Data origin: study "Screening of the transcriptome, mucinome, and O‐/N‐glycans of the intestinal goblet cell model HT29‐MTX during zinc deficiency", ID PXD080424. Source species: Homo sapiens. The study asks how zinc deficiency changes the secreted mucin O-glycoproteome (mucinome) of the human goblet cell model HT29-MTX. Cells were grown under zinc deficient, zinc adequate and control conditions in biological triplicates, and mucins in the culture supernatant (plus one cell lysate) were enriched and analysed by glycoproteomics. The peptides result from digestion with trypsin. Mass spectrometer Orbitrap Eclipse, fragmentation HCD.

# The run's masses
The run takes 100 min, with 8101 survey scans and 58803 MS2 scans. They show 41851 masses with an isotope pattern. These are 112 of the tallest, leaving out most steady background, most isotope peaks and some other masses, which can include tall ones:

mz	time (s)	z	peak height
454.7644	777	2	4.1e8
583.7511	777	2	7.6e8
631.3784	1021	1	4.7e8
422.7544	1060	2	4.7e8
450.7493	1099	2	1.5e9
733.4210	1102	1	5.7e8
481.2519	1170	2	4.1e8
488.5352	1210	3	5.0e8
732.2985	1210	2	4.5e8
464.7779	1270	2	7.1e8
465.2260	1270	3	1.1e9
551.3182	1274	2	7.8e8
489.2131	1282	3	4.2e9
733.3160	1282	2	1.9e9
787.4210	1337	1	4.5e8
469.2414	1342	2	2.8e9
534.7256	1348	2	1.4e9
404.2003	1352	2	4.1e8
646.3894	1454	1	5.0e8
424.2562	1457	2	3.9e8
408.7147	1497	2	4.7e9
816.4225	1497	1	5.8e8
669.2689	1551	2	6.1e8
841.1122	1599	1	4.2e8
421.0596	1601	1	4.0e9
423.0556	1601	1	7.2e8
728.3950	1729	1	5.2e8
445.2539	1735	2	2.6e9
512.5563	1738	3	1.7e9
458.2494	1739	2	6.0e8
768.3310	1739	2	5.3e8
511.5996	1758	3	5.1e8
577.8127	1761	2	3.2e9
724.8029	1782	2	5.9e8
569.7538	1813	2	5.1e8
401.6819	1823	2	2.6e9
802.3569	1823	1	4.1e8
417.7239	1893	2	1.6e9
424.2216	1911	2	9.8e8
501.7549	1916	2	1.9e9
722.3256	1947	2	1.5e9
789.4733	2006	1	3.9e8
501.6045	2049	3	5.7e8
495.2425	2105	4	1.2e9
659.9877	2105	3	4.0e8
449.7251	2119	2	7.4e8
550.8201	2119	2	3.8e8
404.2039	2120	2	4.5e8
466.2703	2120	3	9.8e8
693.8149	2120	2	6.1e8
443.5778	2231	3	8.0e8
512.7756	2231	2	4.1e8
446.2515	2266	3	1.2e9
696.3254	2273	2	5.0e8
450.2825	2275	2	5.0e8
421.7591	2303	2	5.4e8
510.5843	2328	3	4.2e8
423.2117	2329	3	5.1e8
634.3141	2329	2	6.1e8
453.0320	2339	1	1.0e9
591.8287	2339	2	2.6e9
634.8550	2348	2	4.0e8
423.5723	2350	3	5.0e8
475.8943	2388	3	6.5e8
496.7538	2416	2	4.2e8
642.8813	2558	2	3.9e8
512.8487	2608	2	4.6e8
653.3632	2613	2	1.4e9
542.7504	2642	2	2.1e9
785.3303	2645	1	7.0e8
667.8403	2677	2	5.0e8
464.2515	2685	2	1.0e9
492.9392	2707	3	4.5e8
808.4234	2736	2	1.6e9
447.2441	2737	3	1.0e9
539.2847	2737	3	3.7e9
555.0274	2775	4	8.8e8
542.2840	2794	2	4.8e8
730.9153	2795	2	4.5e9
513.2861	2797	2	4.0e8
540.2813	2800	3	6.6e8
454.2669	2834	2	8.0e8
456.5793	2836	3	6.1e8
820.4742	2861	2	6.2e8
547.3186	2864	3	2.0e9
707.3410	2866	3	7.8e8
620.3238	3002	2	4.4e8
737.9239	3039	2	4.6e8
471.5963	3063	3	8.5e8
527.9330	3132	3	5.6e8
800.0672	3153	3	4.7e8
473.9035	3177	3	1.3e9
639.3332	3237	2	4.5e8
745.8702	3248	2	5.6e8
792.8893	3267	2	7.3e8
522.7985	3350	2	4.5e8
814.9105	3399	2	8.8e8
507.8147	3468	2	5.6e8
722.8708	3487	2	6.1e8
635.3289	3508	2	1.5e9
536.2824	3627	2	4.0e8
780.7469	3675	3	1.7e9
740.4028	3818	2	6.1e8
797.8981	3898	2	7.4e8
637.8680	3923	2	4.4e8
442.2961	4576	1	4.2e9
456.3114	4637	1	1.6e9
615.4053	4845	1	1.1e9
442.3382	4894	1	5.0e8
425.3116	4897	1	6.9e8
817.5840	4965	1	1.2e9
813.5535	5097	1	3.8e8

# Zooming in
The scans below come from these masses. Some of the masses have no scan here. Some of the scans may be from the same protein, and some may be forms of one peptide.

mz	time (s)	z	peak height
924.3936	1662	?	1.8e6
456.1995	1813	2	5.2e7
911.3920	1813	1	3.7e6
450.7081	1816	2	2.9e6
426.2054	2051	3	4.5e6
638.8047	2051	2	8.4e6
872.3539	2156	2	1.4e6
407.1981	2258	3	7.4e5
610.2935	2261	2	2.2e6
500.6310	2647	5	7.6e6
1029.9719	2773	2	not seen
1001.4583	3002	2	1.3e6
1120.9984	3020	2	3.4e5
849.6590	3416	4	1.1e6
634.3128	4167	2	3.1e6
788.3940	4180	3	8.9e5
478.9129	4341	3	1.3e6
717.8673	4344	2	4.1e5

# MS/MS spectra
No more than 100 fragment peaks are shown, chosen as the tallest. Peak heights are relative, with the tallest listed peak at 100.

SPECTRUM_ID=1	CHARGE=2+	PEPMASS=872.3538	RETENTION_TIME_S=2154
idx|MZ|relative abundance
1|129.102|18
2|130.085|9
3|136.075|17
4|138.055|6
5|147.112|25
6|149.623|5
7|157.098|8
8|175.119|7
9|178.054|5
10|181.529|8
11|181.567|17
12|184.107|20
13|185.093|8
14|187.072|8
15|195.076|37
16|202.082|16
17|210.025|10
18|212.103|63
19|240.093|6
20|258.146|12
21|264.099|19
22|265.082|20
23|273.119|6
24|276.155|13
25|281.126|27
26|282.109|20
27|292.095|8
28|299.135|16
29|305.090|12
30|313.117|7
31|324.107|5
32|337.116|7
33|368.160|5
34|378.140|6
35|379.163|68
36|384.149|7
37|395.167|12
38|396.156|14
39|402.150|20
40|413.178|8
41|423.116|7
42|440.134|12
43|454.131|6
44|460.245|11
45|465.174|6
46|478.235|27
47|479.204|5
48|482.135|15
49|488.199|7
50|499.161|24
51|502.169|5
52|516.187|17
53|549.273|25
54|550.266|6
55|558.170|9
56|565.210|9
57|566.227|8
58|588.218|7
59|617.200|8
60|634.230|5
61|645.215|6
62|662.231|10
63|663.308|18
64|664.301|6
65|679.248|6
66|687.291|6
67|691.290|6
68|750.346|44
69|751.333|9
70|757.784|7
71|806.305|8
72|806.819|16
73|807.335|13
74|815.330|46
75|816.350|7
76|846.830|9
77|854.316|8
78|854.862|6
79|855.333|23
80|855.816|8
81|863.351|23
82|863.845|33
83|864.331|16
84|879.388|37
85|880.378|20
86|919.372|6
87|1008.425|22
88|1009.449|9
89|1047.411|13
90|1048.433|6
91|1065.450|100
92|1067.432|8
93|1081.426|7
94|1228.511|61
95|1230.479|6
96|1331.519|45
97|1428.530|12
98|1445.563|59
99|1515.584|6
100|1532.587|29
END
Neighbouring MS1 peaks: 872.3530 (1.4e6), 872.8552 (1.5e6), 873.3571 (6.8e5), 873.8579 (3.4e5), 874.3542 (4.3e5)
Call: NPSNCYGEESNAVCEK
P(correct): 99%
Protein: Alpha-2-macroglobulin (A2M, Q7SIH1, Bos taurus), a common contaminant
Interpreted peaks: y1-H2O (129.102), y1-NH3 (130.085), immonium Y (136.075), y1 (147.112), internal PS-CO (157.098), a2 (184.107), internal PS (185.093), internal GE (187.072), b2-NH3 (195.076), internal SN (202.082), b2 (212.103), y2-H2O (258.146), internal SNA (273.119), y2 (276.155), b3-H2O (281.126), b3-NH3 (282.109), b3 (299.135), internal SNC (305.090), y3 (379.163), b4-H2O (395.167), b4 (413.178), y4 (478.235), b5-NH3 (499.161), b5 (516.187), y5 (549.273), internal PSNCY (565.210), b6-NH3 (662.231), y6 (663.308), b6 (679.248), y7 (750.346), y15-NH3 2+ (806.819), y15 2+ (815.330), p-H2O 2+ (863.351), p-NH3 2+ (863.845), y8 (879.388), y9 (1008.425), y10-NH3 (1048.433), y10 (1065.450), y11 (1228.511), y12 (1331.519), y13-NH3 (1428.530), y13 (1445.563), y14-NH3 (1515.584), y14 (1532.587)

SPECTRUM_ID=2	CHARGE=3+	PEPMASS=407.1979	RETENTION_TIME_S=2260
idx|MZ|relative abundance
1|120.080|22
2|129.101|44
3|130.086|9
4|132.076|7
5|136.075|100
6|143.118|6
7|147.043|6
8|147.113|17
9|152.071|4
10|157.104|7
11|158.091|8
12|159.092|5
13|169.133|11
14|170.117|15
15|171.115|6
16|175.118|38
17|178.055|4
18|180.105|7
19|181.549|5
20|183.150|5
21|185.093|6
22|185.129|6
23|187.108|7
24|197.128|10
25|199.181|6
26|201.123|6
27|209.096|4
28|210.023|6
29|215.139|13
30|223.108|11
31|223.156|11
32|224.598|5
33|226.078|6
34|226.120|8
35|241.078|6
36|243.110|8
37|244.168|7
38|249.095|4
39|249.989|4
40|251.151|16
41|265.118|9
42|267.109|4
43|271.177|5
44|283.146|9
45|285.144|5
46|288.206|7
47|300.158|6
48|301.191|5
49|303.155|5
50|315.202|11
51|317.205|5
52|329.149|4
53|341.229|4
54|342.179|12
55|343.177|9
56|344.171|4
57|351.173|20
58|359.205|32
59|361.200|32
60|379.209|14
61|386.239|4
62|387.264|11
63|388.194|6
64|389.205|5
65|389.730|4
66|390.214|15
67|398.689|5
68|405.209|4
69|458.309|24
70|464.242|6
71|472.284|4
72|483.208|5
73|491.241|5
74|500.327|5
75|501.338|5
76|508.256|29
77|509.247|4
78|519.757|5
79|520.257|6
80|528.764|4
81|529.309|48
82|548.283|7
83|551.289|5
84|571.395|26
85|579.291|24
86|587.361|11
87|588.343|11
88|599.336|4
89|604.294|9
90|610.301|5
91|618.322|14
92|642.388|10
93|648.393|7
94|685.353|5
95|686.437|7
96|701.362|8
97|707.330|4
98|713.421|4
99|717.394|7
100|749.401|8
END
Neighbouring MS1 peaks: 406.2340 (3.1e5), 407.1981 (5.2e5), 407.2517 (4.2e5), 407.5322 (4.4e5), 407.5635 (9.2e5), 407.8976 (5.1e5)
Call: YEIEHCLANK
P(correct): 45%
Protein: Alpha-2-macroglobulin (A2M, Q7SIH1, Bos taurus), a common contaminant, if the peptide is right
Interpreted peaks: y1-H2O (129.101), y1-NH3 (130.086), immonium Y (136.075), y1 (147.113), a2 (265.118), y6 2+ (343.177), b3-H2O (388.194), y7-H2O 2+ (398.689), y8 2+ (464.242), y9-H2O 2+ (519.757), y9-NH3 2+ (520.257), y9 2+ (528.764), y5 (548.283), y6 (685.353)

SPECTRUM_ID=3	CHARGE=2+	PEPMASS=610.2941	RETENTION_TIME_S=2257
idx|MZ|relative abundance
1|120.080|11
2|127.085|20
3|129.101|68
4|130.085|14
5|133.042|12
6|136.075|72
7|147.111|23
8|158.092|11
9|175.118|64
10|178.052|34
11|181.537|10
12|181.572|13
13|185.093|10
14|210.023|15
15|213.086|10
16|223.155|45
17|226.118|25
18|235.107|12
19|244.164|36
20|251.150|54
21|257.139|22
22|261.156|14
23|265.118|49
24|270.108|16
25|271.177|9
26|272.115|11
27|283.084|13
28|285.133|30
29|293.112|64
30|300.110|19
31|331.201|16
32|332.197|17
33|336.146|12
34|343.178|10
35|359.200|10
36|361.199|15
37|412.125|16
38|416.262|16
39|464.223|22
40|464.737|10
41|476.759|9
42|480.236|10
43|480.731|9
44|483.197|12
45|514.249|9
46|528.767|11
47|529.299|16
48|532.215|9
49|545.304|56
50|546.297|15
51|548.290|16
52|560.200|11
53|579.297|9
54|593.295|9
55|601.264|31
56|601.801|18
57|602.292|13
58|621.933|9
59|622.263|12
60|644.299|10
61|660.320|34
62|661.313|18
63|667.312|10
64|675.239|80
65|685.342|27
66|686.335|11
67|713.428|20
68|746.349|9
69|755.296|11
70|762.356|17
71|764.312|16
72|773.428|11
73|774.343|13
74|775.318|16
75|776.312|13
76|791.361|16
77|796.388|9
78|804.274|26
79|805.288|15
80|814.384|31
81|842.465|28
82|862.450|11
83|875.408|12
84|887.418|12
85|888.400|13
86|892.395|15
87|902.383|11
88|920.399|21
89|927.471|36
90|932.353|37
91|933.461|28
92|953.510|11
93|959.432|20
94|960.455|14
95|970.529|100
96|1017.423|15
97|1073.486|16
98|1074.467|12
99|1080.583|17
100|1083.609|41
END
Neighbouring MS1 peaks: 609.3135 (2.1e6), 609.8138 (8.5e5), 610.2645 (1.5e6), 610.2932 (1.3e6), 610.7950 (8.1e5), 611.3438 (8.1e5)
Call: YEIEHCLANK
P(correct): 99%
Protein: Alpha-2-macroglobulin (A2M, Q7SIH1, Bos taurus), a common contaminant
Interpreted peaks: y1-NH3 (130.085), immonium Y (136.075), y1 (147.111), y2 (261.156), a2 (265.118), b2 (293.112), y3 (332.197), y6 2+ (343.178), y9 2+ (528.767), y5 (548.290), y6 (685.342), b6 (775.318), y7-H2O (796.388), y7 (814.384), b7 (888.400), y8 (927.471), b8 (959.432), b9 (1073.486)

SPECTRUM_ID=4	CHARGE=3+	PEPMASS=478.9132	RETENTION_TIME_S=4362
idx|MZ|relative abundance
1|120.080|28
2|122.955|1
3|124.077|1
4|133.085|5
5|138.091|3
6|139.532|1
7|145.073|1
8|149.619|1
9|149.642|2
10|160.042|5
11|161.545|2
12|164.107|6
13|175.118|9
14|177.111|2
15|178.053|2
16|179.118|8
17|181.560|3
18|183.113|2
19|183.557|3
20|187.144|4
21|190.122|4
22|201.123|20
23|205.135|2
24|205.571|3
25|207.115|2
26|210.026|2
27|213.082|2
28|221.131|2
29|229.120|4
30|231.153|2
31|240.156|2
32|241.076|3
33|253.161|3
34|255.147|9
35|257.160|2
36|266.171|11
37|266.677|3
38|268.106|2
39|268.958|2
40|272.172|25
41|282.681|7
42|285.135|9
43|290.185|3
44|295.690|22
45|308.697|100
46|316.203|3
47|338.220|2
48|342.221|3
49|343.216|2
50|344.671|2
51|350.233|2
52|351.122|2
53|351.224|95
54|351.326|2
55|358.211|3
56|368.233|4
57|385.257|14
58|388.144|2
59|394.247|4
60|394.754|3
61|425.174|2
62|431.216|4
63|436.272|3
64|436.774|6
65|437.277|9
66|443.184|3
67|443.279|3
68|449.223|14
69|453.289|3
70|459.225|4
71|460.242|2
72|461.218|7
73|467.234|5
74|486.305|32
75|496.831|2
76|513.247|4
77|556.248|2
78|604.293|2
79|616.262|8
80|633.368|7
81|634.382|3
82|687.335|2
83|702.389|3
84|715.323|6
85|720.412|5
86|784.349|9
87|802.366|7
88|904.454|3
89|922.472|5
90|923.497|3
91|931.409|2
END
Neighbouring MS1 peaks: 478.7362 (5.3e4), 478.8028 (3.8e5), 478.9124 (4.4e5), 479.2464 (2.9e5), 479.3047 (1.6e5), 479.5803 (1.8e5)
Call: DLFHCVSFTLPR
P(correct): 99%
Protein: Alpha-2-macroglobulin (A2M, Q7SIH1, Bos taurus), a common contaminant
Interpreted peaks: immonium F (120.080), y1 (175.118), a2 (201.123), b2 (229.120), y2-NH3 (255.147), y2 (272.172), y3-NH3 (368.233), y3 (385.257), internal FHC (388.144), y4 (486.305), b4 (513.247), b5 (616.262), y5 (633.368), a6 (687.335), y6-H2O (702.389), b6 (715.323), y6 (720.412), b7-H2O (784.349), b7 (802.366), y8-H2O (904.454), y8 (922.472), b8-H2O (931.409)

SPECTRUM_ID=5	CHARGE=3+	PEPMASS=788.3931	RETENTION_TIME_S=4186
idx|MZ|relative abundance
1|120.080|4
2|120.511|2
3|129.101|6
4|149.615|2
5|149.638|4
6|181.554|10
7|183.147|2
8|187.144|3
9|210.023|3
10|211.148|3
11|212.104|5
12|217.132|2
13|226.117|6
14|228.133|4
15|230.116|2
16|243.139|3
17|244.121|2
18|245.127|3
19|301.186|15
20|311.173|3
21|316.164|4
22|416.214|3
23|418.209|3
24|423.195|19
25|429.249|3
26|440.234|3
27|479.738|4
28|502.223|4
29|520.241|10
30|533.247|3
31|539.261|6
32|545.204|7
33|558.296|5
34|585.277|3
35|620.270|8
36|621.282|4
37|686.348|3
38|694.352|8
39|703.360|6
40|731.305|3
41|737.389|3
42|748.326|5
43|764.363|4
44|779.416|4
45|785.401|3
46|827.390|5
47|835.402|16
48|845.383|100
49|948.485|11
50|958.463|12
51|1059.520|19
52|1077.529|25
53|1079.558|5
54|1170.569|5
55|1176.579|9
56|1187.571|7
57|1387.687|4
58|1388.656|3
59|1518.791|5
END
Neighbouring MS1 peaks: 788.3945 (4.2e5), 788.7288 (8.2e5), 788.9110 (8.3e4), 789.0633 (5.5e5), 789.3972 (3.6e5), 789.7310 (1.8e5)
Call: KDEFPFALEVQTLPQTCDGPK
P(correct): 99%
Protein: Alpha-2-macroglobulin (A2M, Q7SIH1, Bos taurus), a common contaminant
Interpreted peaks: immonium F (120.080), y1-H2O (129.101), internal QT-H2O (212.104), internal FP-CO (217.132), b2-H2O (226.117), internal VQ (228.133), internal QT (230.116), internal FP (245.127), y3 (301.186), internal PFA (316.164), y4 (416.214), b7 2+ (418.209), y8 2+ (423.195), internal PFAL (429.249), y9 2+ (479.738), b4-H2O (502.223), b4 (520.241), b9 2+ (539.261), internal PQTCD (545.204), internal PFALE (558.296), y11-H2O 2+ (585.277), y6 (620.270), b12-H2O 2+ (694.352), b12 2+ (703.360), y7-NH3 (731.305), y7 (748.326), b6 (764.363), b7 (835.402), y8 (845.383), b8 (948.485), y9 (958.463), y10 (1059.520), b9 (1077.529), y11-NH3 (1170.569), b10 (1176.579), y11 (1187.571), b12-H2O (1387.687), b12-NH3 (1388.656), b13 (1518.791)

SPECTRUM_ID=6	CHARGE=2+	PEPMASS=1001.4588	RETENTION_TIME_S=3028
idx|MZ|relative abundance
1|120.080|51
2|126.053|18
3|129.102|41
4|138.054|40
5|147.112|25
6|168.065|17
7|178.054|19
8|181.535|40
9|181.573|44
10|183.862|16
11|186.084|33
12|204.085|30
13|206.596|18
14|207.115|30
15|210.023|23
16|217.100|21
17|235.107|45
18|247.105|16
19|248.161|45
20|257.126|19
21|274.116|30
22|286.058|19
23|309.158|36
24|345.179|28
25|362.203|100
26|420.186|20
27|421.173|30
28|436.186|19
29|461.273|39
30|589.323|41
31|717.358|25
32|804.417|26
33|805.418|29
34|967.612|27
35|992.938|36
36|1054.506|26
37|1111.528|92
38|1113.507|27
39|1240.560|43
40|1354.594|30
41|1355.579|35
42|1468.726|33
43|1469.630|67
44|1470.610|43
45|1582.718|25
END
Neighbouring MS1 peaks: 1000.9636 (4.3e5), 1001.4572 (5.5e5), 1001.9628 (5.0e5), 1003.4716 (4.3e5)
Call: FSGELNNEGCFSQQVNTK
P(correct): 99%
Protein: Alpha-2-macroglobulin (A2M, Q7SIH1, Bos taurus), a common contaminant
Interpreted peaks: immonium F (120.080), y1-H2O (129.102), y1 (147.112), a2 (207.115), b2-H2O (217.100), b2 (235.107), y2 (248.161), internal QQ (257.126), b3-H2O (274.116), y3-NH3 (345.179), y3 (362.203), b4 (421.173), y4 (461.273), y5 (589.323), y7 (804.417), p-NH3 2+ (992.938), y9 (1054.506), y10 (1111.528), y11 (1240.560), y12 (1354.594)

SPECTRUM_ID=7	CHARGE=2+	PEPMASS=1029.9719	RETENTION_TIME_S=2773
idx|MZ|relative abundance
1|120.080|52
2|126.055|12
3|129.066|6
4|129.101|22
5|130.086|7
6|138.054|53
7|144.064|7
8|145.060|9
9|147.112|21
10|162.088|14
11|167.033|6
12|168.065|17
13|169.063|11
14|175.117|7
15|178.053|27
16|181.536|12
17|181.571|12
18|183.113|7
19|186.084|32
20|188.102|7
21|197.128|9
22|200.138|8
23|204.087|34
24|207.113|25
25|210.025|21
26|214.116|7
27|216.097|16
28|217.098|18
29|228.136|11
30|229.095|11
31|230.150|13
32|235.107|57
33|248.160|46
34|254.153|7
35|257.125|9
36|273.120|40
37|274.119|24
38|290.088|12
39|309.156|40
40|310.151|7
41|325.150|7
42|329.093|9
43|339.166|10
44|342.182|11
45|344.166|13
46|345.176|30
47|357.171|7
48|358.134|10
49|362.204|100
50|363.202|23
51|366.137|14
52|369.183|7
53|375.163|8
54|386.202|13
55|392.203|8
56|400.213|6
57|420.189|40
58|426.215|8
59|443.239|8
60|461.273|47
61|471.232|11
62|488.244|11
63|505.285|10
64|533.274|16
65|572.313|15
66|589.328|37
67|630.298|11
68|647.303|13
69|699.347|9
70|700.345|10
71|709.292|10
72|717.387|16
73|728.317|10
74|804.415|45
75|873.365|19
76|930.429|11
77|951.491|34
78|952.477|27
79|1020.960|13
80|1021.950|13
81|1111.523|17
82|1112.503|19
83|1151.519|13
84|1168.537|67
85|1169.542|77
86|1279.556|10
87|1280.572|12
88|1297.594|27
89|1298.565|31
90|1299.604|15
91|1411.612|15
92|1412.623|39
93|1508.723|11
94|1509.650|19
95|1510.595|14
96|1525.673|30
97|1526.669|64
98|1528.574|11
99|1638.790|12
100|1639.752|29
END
Relative to scan 6, the neutral mass is about 57.03 Da heavier. Shared peaks include scan 6's b2, y1, y2, y3, y4, y5 and y7. Shifted by that mass: that scan's y9 to 1111.523, y10 to 1168.537, y11 to 1297.594, y12 to 1411.612.
Call: FSGELNNEGC(cam)FSQQVNTK
P(correct): 90%
Protein: Alpha-2-macroglobulin (A2M, Q7SIH1, Bos taurus), a common contaminant
Interpreted peaks: immonium F (120.080), y1-H2O (129.101), y1-NH3 (130.086), internal SG (145.060), y1 (147.112), internal SQ-CO (188.102), internal LN-CO (200.138), a2 (207.113), internal SQ (216.097), b2-H2O (217.098), internal LN (228.136), internal NN (229.095), y2-H2O (230.150), b2 (235.107), y2 (248.160), internal QQ (257.125), b3-H2O (274.119), y3-NH3 (345.176), internal NNE (358.134), y3 (362.204), y4 (461.273), y5-NH3 (572.313), y5 (589.328), b6-H2O (630.298), y6 (717.387), y7 (804.415), b8-H2O (873.365), y8 (951.491), p-H2O 2+ (1020.960), y9 (1111.523), y10-NH3 (1151.519), y10 (1168.537), y10 13C (1169.542), y11-H2O (1279.556), y11-NH3 (1280.572), y11 (1297.594), y12 (1411.612), y13 (1525.673)

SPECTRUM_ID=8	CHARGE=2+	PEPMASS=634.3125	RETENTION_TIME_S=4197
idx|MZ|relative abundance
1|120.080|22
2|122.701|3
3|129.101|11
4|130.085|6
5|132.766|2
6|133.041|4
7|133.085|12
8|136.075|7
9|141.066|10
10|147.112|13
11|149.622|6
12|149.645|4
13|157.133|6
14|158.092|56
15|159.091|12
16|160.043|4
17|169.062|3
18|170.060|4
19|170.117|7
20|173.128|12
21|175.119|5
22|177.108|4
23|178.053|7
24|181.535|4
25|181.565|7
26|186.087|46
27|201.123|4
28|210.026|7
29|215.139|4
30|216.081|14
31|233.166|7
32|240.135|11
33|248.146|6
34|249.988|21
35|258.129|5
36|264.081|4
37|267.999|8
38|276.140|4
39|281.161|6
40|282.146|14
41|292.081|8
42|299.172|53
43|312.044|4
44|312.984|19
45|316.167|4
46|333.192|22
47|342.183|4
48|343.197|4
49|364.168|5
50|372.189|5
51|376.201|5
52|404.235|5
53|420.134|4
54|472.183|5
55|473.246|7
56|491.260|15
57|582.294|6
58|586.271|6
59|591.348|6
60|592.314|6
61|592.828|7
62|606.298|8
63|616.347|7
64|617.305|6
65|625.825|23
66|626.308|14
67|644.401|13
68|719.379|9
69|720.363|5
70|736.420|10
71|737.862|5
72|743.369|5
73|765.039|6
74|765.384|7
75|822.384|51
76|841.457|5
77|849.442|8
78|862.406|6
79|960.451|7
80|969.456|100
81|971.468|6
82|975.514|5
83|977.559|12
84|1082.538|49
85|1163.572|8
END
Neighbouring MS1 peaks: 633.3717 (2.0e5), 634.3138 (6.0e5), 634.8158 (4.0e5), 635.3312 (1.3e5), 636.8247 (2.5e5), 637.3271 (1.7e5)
Call: NALFCLDSAWK
P(correct): 99%
Protein: Alpha-2-macroglobulin (A2M, Q7SIH1, Bos taurus), a common contaminant
Interpreted peaks: immonium F (120.080), y1-H2O (129.101), y1-NH3 (130.085), y1 (147.112), a2 (158.092), immonium W (159.091), b2-NH3 (169.062), b2 (186.087), b3-H2O (281.161), b3-NH3 (282.146), b3 (299.172), y2-NH3 (316.167), y2 (333.192), internal LFC (364.168), y3 (404.235), y4-H2O (473.246), y4 (491.260), y5 (606.298), y6 (719.379), y7 (822.384), y8 (969.456), y9 (1082.538)

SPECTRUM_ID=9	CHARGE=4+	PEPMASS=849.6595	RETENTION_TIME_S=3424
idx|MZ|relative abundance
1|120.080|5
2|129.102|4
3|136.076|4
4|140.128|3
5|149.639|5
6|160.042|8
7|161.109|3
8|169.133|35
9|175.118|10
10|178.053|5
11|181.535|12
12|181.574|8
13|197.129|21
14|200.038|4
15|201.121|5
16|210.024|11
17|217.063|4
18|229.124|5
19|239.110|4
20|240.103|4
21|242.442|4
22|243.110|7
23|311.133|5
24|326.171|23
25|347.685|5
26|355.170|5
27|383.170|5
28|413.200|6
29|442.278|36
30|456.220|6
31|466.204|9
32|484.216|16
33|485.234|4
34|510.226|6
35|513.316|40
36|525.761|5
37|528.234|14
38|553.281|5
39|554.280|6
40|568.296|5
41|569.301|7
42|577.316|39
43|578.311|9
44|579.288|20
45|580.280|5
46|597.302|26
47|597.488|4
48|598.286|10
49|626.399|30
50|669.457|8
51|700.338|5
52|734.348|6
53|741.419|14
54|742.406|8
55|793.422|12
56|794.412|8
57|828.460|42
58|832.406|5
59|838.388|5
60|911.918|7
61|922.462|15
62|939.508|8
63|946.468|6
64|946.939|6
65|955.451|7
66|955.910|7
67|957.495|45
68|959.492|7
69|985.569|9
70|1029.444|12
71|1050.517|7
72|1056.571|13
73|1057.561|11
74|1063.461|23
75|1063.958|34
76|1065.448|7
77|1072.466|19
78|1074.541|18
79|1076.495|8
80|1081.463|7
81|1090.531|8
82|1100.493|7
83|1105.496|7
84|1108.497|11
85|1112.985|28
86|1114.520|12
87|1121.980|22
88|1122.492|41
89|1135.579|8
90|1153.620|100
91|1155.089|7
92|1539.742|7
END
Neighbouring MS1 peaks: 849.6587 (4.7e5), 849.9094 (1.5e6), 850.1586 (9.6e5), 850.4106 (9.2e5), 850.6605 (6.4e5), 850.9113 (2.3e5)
Call: SGTHTLPVEQGDMQGHFSM(ox)SVPVESDIAPVAR
P(correct): 95%
Next best: SGTHTLPVEQGDM(ox)QGHFSMSVPVESDIAPVAR [5%]
Protein: Alpha-2-macroglobulin (A2M, Q7SIH1, Bos taurus), a common contaminant
Interpreted peaks for the first candidate: immonium F (120.080), internal PV-CO (169.133), y1 (175.118), internal PV (197.129), internal PVE (326.171), b7 2+ (347.685), b4 (383.170), y4 (442.278), a5 (456.220), b5-H2O (466.204), b5 (484.216), y5 (513.316), b10 2+ (525.761), internal PVESD (528.234), b11 2+ (554.280), a6 (569.301), y11 2+ (577.316), b6-H2O (579.288), b6 (597.302), y6 (626.399), y7 (741.419), b8 (793.422), y8 (828.460), b16 2+ (838.388), b17 2+ (911.918), b9 (922.462), y9 (957.495), b10 (1050.517), y10 (1056.571), b20-H2O 2+ (1063.461), b20-NH3 2+ (1063.958), b20 2+ (1072.466), b11-NH3 (1090.531), b21-H2O 2+ (1112.985), b21 2+ (1121.980), y11 (1153.620)

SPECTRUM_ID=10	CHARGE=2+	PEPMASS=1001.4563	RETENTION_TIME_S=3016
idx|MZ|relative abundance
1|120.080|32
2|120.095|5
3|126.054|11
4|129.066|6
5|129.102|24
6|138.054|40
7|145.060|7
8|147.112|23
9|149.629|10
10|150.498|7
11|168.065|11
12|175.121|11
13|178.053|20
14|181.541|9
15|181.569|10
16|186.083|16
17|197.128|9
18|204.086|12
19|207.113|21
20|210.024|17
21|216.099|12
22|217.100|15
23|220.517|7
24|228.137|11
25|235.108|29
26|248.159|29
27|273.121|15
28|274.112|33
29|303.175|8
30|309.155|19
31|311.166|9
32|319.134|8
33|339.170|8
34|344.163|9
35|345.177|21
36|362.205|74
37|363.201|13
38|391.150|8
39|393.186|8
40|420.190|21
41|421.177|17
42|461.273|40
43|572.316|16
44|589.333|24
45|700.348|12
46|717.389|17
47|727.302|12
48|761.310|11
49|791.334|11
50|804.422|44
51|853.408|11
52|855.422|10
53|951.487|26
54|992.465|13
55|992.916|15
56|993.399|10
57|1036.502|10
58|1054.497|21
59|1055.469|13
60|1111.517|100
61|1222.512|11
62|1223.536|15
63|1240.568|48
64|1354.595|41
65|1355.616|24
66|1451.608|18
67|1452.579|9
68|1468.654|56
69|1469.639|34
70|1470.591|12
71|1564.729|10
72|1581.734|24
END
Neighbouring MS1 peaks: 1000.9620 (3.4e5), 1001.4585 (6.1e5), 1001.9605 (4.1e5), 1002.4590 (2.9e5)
The same precursor as scan 6 and at about the same time. Shared peaks include scan 6's y3, y4, y5, y7, y9, y10, y11 and y12.
Call: FSGELNNEGCFSQQVNTK
P(correct): 99%
Protein: Alpha-2-macroglobulin (A2M, Q7SIH1, Bos taurus), a common contaminant
Interpreted peaks: immonium F (120.080), y1-H2O (129.102), internal SG (145.060), y1 (147.112), a2 (207.113), internal SQ (216.099), b2-H2O (217.100), b2 (235.108), y2 (248.159), y3-NH3 (345.177), y3 (362.205), b4 (421.177), y4 (461.273), y5 (589.333), y6 (717.389), y7 (804.422), y8 (951.487), p-H2O 2+ (992.465), y9-H2O (1036.502), y9 (1054.497), y10 (1111.517), y11-NH3 (1223.536), y11 (1240.568), y12 (1354.595), y13-NH3 (1451.608), y13 (1468.654), y14-NH3 (1564.729), y14 (1581.734)

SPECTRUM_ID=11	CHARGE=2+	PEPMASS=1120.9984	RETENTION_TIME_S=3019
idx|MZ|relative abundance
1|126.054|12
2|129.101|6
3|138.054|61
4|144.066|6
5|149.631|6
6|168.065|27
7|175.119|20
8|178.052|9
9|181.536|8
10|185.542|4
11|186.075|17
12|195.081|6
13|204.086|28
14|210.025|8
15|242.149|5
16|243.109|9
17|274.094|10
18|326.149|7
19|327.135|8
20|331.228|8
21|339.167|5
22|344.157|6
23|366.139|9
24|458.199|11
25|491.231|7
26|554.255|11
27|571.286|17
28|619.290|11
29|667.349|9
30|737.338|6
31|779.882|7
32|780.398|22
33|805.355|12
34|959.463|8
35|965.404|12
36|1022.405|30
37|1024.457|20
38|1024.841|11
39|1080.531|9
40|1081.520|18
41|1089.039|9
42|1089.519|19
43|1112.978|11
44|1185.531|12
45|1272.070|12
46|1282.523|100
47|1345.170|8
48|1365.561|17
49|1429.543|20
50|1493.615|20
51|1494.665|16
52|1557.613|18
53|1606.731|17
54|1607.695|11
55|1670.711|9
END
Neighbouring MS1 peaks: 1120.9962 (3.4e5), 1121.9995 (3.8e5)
Call: NTQNLLQM(ox)PYGC(cam)GEQNMAR
P(correct): 99%
Protein: Alpha-2-macroglobulin (A2M, Q7SIH1, Bos taurus), a common contaminant
Interpreted peaks: y1 (175.119), b3-H2O (326.149), b3-NH3 (327.135), b3 (344.157), b4 (458.199), y4 (491.231), b5-NH3 (554.255), b5 (571.286), y5 (619.290), b6-NH3 (667.349), y7 (805.355), b8 (959.463), y8 (965.404), y9 (1022.405), y11 (1282.523), y12-CH4SO (1365.561), y12 (1429.543), y13-CH4SO (1493.615), y13 (1557.613), y14 (1670.711)

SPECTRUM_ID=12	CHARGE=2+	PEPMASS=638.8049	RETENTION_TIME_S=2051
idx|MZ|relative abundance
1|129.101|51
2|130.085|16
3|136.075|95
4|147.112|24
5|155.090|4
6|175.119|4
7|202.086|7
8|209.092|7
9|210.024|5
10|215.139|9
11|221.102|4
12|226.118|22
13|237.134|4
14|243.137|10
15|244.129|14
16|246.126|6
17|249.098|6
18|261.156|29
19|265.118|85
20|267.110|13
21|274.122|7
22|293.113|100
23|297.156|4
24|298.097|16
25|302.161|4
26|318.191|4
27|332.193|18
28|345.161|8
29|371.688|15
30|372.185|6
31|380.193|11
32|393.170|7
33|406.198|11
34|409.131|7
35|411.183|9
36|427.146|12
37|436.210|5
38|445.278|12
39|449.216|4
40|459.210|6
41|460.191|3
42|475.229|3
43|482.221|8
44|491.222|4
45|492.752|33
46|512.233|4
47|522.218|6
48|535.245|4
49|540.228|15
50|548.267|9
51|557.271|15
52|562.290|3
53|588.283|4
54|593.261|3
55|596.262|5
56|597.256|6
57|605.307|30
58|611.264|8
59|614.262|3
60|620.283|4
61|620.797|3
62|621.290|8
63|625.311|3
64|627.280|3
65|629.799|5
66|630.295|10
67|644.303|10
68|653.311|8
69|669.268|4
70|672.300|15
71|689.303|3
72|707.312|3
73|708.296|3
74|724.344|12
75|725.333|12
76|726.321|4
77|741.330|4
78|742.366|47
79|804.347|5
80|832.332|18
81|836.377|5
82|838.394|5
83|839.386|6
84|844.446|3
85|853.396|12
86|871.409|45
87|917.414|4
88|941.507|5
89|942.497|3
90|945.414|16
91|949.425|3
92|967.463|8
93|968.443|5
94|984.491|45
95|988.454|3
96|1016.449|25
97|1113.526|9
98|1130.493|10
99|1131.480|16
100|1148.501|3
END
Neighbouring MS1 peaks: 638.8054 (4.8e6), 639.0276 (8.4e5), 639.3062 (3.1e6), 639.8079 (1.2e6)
Against scan 3, this peptide measures about 57.02 Da heavier. Recurring here: scan 3's b2, y1, y2 and y3. Moved by the same mass: that scan's b6 to 832.332, b7 to 945.414, b8 to 1016.449, b9 to 1130.493, y5 to 605.307.
Call: YEIEHC(cam)LANK
P(correct): 99%
Protein: Alpha-2-macroglobulin (A2M, Q7SIH1, Bos taurus), a common contaminant
Interpreted peaks: y1-H2O (129.101), y1-NH3 (130.085), immonium Y (136.075), y1 (147.112), y2-NH3 (244.129), internal C(cam)L-CO (246.126), internal EH-H2O (249.098), y2 (261.156), a2 (265.118), internal EH (267.110), internal C(cam)L (274.122), b2 (293.113), internal HC(cam) (298.097), y3 (332.193), internal C(cam)LA (345.161), y6 2+ (371.688), internal IEH (380.193), b3 (406.198), internal HC(cam)L (411.183), y7 2+ (436.210), y4 (445.278), internal HC(cam)LA (482.221), y8 2+ (492.752), b4 (535.245), y9-H2O 2+ (548.267), y9 2+ (557.271), y5-NH3 (588.283), y5 (605.307), p-H2O 2+ (629.799), p-NH3 2+ (630.295), a5 (644.303), b5 (672.300), y6-NH3 (725.333), y6 (742.366), b6 (832.332), y7-H2O (853.396), y7 (871.409), a7 (917.414), b7 (945.414), y8-NH3 (967.463), y8 (984.491), a8 (988.454), b8 (1016.449), y9 (1113.526), b9 (1130.493)

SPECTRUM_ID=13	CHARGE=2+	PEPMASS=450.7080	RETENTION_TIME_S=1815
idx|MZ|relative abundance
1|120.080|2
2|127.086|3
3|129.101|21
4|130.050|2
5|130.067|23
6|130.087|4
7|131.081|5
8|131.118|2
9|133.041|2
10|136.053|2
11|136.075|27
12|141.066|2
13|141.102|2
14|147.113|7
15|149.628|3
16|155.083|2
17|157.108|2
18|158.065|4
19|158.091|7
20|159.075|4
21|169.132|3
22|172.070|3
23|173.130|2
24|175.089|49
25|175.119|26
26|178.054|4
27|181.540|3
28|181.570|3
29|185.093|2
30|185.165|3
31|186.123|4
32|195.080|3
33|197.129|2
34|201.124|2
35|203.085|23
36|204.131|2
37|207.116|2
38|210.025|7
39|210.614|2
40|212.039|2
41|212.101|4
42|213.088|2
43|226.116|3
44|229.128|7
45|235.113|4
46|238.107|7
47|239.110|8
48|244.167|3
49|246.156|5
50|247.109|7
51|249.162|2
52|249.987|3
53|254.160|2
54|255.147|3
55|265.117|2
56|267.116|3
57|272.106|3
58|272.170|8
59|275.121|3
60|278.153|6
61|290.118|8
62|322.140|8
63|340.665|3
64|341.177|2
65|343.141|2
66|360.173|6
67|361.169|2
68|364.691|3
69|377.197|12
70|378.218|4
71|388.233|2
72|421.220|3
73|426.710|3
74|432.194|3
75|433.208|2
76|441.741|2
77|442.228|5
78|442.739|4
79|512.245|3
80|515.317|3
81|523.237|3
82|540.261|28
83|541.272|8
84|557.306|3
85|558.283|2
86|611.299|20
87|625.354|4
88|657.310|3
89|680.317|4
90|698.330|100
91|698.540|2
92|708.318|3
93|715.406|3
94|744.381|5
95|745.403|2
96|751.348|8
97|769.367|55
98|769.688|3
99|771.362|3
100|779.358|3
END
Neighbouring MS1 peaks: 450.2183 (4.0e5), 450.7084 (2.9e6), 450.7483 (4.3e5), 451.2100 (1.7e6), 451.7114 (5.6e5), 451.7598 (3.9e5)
Call: MASYLC(cam)R
P(correct): 20%
Next best: MAYSLC(cam)R [20%]
Interpreted peaks for the first candidate: internal AS-CO (131.081), immonium Y (136.075), internal AS-H2O (141.066), y1-H2O (157.108), y1-NH3 (158.091), internal AS (159.075), a2 (175.089), y1 (175.119), b2 (203.085), b3-H2O (272.106), b3 (290.118), internal ASY (322.140), y5-H2O 2+ (340.665), y4 (611.299), y5-H2O (680.317), y5 (698.330), y6 (769.367)

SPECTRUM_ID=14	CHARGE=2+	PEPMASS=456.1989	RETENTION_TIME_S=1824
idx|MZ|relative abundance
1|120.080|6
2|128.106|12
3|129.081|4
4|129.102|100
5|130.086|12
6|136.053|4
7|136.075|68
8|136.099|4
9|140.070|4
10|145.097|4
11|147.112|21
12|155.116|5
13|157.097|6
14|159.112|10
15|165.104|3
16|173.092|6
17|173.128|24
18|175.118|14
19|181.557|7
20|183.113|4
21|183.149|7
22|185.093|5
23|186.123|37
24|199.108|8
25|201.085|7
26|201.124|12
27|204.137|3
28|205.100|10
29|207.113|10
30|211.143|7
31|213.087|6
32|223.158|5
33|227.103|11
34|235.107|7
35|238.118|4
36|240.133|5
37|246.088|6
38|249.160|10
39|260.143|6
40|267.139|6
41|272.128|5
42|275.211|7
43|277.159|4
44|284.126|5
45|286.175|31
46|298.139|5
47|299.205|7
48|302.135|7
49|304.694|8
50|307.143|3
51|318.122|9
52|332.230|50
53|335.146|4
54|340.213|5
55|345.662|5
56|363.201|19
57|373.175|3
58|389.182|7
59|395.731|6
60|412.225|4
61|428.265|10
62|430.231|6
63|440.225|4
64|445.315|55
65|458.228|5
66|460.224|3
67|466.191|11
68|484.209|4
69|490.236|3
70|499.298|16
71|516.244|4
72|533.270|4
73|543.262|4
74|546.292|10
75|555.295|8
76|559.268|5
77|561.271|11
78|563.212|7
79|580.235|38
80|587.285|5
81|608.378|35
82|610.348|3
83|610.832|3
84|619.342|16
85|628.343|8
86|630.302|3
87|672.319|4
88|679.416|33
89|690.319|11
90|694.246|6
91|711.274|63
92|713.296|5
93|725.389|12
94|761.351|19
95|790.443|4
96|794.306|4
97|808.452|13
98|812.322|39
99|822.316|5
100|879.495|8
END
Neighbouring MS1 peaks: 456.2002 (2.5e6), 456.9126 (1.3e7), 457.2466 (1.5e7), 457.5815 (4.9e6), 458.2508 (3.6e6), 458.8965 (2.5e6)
Call: VTMNMC(cam)R
P(correct): 99%
Protein: Alpha-2-macroglobulin (A2M, Q7SIH1, Bos taurus), a common contaminant
Interpreted peaks: a2 (173.128), y1 (175.118), b2-H2O (183.113), b2 (201.124), y2-NH3 (318.122), y2 (335.146), y3 (466.191), y4-NH3 (563.212), y4 (580.235), y5-NH3 (694.246), y5 (711.274), y6-H2O (794.306), y6 (812.322)
Another precursor seems to contribute: MKETAEAYLGKK, 3+, precursor 456.91. Ions: y1 (147.112), b2 (260.143), y3 (332.230), b3 (389.182), y4 (445.315), b4 (490.236), b5 (561.271), y5 (608.378), y6 (679.416), b7 (761.351), y7 (808.452), y8 (879.495)

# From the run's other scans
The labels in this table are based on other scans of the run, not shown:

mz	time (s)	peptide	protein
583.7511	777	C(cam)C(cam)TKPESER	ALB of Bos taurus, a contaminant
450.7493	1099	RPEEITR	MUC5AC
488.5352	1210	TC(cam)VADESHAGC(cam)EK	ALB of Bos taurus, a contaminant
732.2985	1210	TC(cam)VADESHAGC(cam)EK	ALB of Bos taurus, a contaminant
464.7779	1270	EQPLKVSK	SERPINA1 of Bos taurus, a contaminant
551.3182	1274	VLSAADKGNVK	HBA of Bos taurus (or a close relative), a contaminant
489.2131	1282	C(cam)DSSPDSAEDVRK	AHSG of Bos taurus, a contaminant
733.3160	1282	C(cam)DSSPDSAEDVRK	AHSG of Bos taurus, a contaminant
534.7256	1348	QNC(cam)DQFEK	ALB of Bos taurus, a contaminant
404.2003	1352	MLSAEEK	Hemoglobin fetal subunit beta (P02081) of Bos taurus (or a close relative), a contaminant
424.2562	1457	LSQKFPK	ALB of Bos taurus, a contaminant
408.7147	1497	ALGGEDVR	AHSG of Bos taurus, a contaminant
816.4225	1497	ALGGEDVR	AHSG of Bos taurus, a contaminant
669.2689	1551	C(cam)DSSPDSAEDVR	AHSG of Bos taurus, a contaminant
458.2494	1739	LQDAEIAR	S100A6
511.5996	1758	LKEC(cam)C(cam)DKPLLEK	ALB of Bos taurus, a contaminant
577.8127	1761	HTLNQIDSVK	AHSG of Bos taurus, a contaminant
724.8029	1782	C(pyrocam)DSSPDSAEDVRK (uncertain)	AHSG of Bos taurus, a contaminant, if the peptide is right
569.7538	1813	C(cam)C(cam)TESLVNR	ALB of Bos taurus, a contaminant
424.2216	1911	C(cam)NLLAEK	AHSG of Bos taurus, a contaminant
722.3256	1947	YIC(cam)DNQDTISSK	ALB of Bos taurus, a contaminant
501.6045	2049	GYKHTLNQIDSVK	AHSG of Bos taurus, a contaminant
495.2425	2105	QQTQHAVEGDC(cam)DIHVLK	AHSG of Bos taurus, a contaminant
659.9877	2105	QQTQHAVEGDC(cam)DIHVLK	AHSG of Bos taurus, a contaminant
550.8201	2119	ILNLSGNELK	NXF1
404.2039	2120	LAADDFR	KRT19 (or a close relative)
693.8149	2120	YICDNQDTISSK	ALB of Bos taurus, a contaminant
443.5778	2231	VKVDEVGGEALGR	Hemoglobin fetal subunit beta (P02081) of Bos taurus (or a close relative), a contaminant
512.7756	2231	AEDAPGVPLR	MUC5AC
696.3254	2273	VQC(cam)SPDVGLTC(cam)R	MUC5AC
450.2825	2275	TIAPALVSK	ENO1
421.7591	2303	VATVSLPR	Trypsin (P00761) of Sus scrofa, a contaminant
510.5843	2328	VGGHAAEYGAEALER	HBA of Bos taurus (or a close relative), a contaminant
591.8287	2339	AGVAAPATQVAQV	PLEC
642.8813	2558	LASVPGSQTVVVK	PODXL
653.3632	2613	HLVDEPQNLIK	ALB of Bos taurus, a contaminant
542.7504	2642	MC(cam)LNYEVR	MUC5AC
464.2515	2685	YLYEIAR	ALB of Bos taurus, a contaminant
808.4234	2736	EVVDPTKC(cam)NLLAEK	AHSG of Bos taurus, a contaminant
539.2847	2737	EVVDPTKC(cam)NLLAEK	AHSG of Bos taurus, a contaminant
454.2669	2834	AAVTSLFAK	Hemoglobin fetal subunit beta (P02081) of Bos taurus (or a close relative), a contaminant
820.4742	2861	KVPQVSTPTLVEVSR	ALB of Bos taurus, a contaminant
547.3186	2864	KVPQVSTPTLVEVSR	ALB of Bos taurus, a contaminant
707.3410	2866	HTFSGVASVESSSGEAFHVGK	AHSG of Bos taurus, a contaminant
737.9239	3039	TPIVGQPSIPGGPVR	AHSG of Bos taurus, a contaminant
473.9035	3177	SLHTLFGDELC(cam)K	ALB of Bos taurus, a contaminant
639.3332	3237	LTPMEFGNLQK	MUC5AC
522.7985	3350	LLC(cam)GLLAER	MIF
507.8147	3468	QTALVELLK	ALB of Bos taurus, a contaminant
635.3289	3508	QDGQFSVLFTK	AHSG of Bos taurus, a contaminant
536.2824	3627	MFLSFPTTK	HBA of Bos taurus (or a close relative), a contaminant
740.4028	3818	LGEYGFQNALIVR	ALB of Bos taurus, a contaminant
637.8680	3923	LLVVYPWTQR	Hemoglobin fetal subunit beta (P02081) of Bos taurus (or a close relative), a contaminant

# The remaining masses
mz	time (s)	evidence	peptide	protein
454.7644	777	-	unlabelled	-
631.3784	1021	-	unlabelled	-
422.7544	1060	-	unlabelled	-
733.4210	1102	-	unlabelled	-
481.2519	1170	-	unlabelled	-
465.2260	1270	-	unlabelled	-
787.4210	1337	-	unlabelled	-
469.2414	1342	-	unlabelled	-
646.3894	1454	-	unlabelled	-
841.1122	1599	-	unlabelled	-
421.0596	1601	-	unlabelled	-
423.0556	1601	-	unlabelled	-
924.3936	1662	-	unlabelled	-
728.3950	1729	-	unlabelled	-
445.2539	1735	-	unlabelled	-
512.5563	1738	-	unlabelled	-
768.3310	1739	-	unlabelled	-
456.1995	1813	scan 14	VTMNMC(cam)R	A2M of Bos taurus, a contaminant
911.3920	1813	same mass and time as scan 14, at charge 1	VTMNMC(cam)R	A2M of Bos taurus, a contaminant
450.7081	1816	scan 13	MASYLC(cam)R (only a guess)	-
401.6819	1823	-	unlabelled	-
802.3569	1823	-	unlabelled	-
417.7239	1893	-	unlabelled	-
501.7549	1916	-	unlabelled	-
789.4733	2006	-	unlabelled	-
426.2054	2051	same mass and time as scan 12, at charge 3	YEIEHC(cam)LANK	A2M of Bos taurus, a contaminant
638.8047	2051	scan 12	YEIEHC(cam)LANK	A2M of Bos taurus, a contaminant
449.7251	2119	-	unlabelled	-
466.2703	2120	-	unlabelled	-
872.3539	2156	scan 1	NPSNCYGEESNAVCEK	A2M of Bos taurus, a contaminant
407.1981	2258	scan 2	YEIEHCLANK (only a guess)	A2M of Bos taurus, a contaminant, if the peptide is right
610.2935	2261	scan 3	YEIEHCLANK	A2M of Bos taurus, a contaminant
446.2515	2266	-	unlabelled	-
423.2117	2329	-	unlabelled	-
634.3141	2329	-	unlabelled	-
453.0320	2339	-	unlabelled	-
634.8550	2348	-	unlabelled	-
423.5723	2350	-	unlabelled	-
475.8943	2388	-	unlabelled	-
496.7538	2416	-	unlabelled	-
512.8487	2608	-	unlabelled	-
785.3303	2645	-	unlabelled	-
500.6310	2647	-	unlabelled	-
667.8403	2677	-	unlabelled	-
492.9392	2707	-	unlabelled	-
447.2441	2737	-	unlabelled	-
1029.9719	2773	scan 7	FSGELNNEGC(cam)FSQQVNTK	A2M of Bos taurus, a contaminant
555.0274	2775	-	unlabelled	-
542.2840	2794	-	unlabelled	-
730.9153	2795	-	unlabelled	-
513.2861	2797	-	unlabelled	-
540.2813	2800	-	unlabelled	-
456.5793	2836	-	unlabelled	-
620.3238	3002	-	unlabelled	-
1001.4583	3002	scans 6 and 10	FSGELNNEGCFSQQVNTK	A2M of Bos taurus, a contaminant
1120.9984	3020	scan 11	NTQNLLQM(ox)PYGC(cam)GEQNMAR	A2M of Bos taurus, a contaminant
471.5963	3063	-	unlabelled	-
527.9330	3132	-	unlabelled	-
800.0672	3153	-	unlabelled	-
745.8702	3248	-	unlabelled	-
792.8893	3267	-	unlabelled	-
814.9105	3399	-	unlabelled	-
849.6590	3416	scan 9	SGTHTLPVEQGDMQGHFSM(ox)SVPVESDIAPVAR (site uncertain)	A2M of Bos taurus, a contaminant
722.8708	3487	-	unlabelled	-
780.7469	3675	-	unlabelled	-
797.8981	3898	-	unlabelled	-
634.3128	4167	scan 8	NALFCLDSAWK	A2M of Bos taurus, a contaminant
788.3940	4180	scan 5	KDEFPFALEVQTLPQTCDGPK	A2M of Bos taurus, a contaminant
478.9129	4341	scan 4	DLFHCVSFTLPR	A2M of Bos taurus, a contaminant
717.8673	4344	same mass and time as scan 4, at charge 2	DLFHCVSFTLPR	A2M of Bos taurus, a contaminant
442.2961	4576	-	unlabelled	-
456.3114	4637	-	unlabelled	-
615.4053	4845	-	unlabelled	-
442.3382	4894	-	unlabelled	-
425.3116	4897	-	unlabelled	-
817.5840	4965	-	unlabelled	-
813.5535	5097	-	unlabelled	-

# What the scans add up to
- Scans 1, 3, 4, 5, 6, 7, 8, 9, 10, 11, 12 and 14: 9 peptides of Alpha-2-macroglobulin (A2M, Q7SIH1, Bos taurus), a common contaminant. These scans cover residues 82-93, 264-270, 274-307, 508-539, 558-567, 998-1016, 1160-1170 and 1373-1393 of its 1510 residues. Scan 2 may belong here too.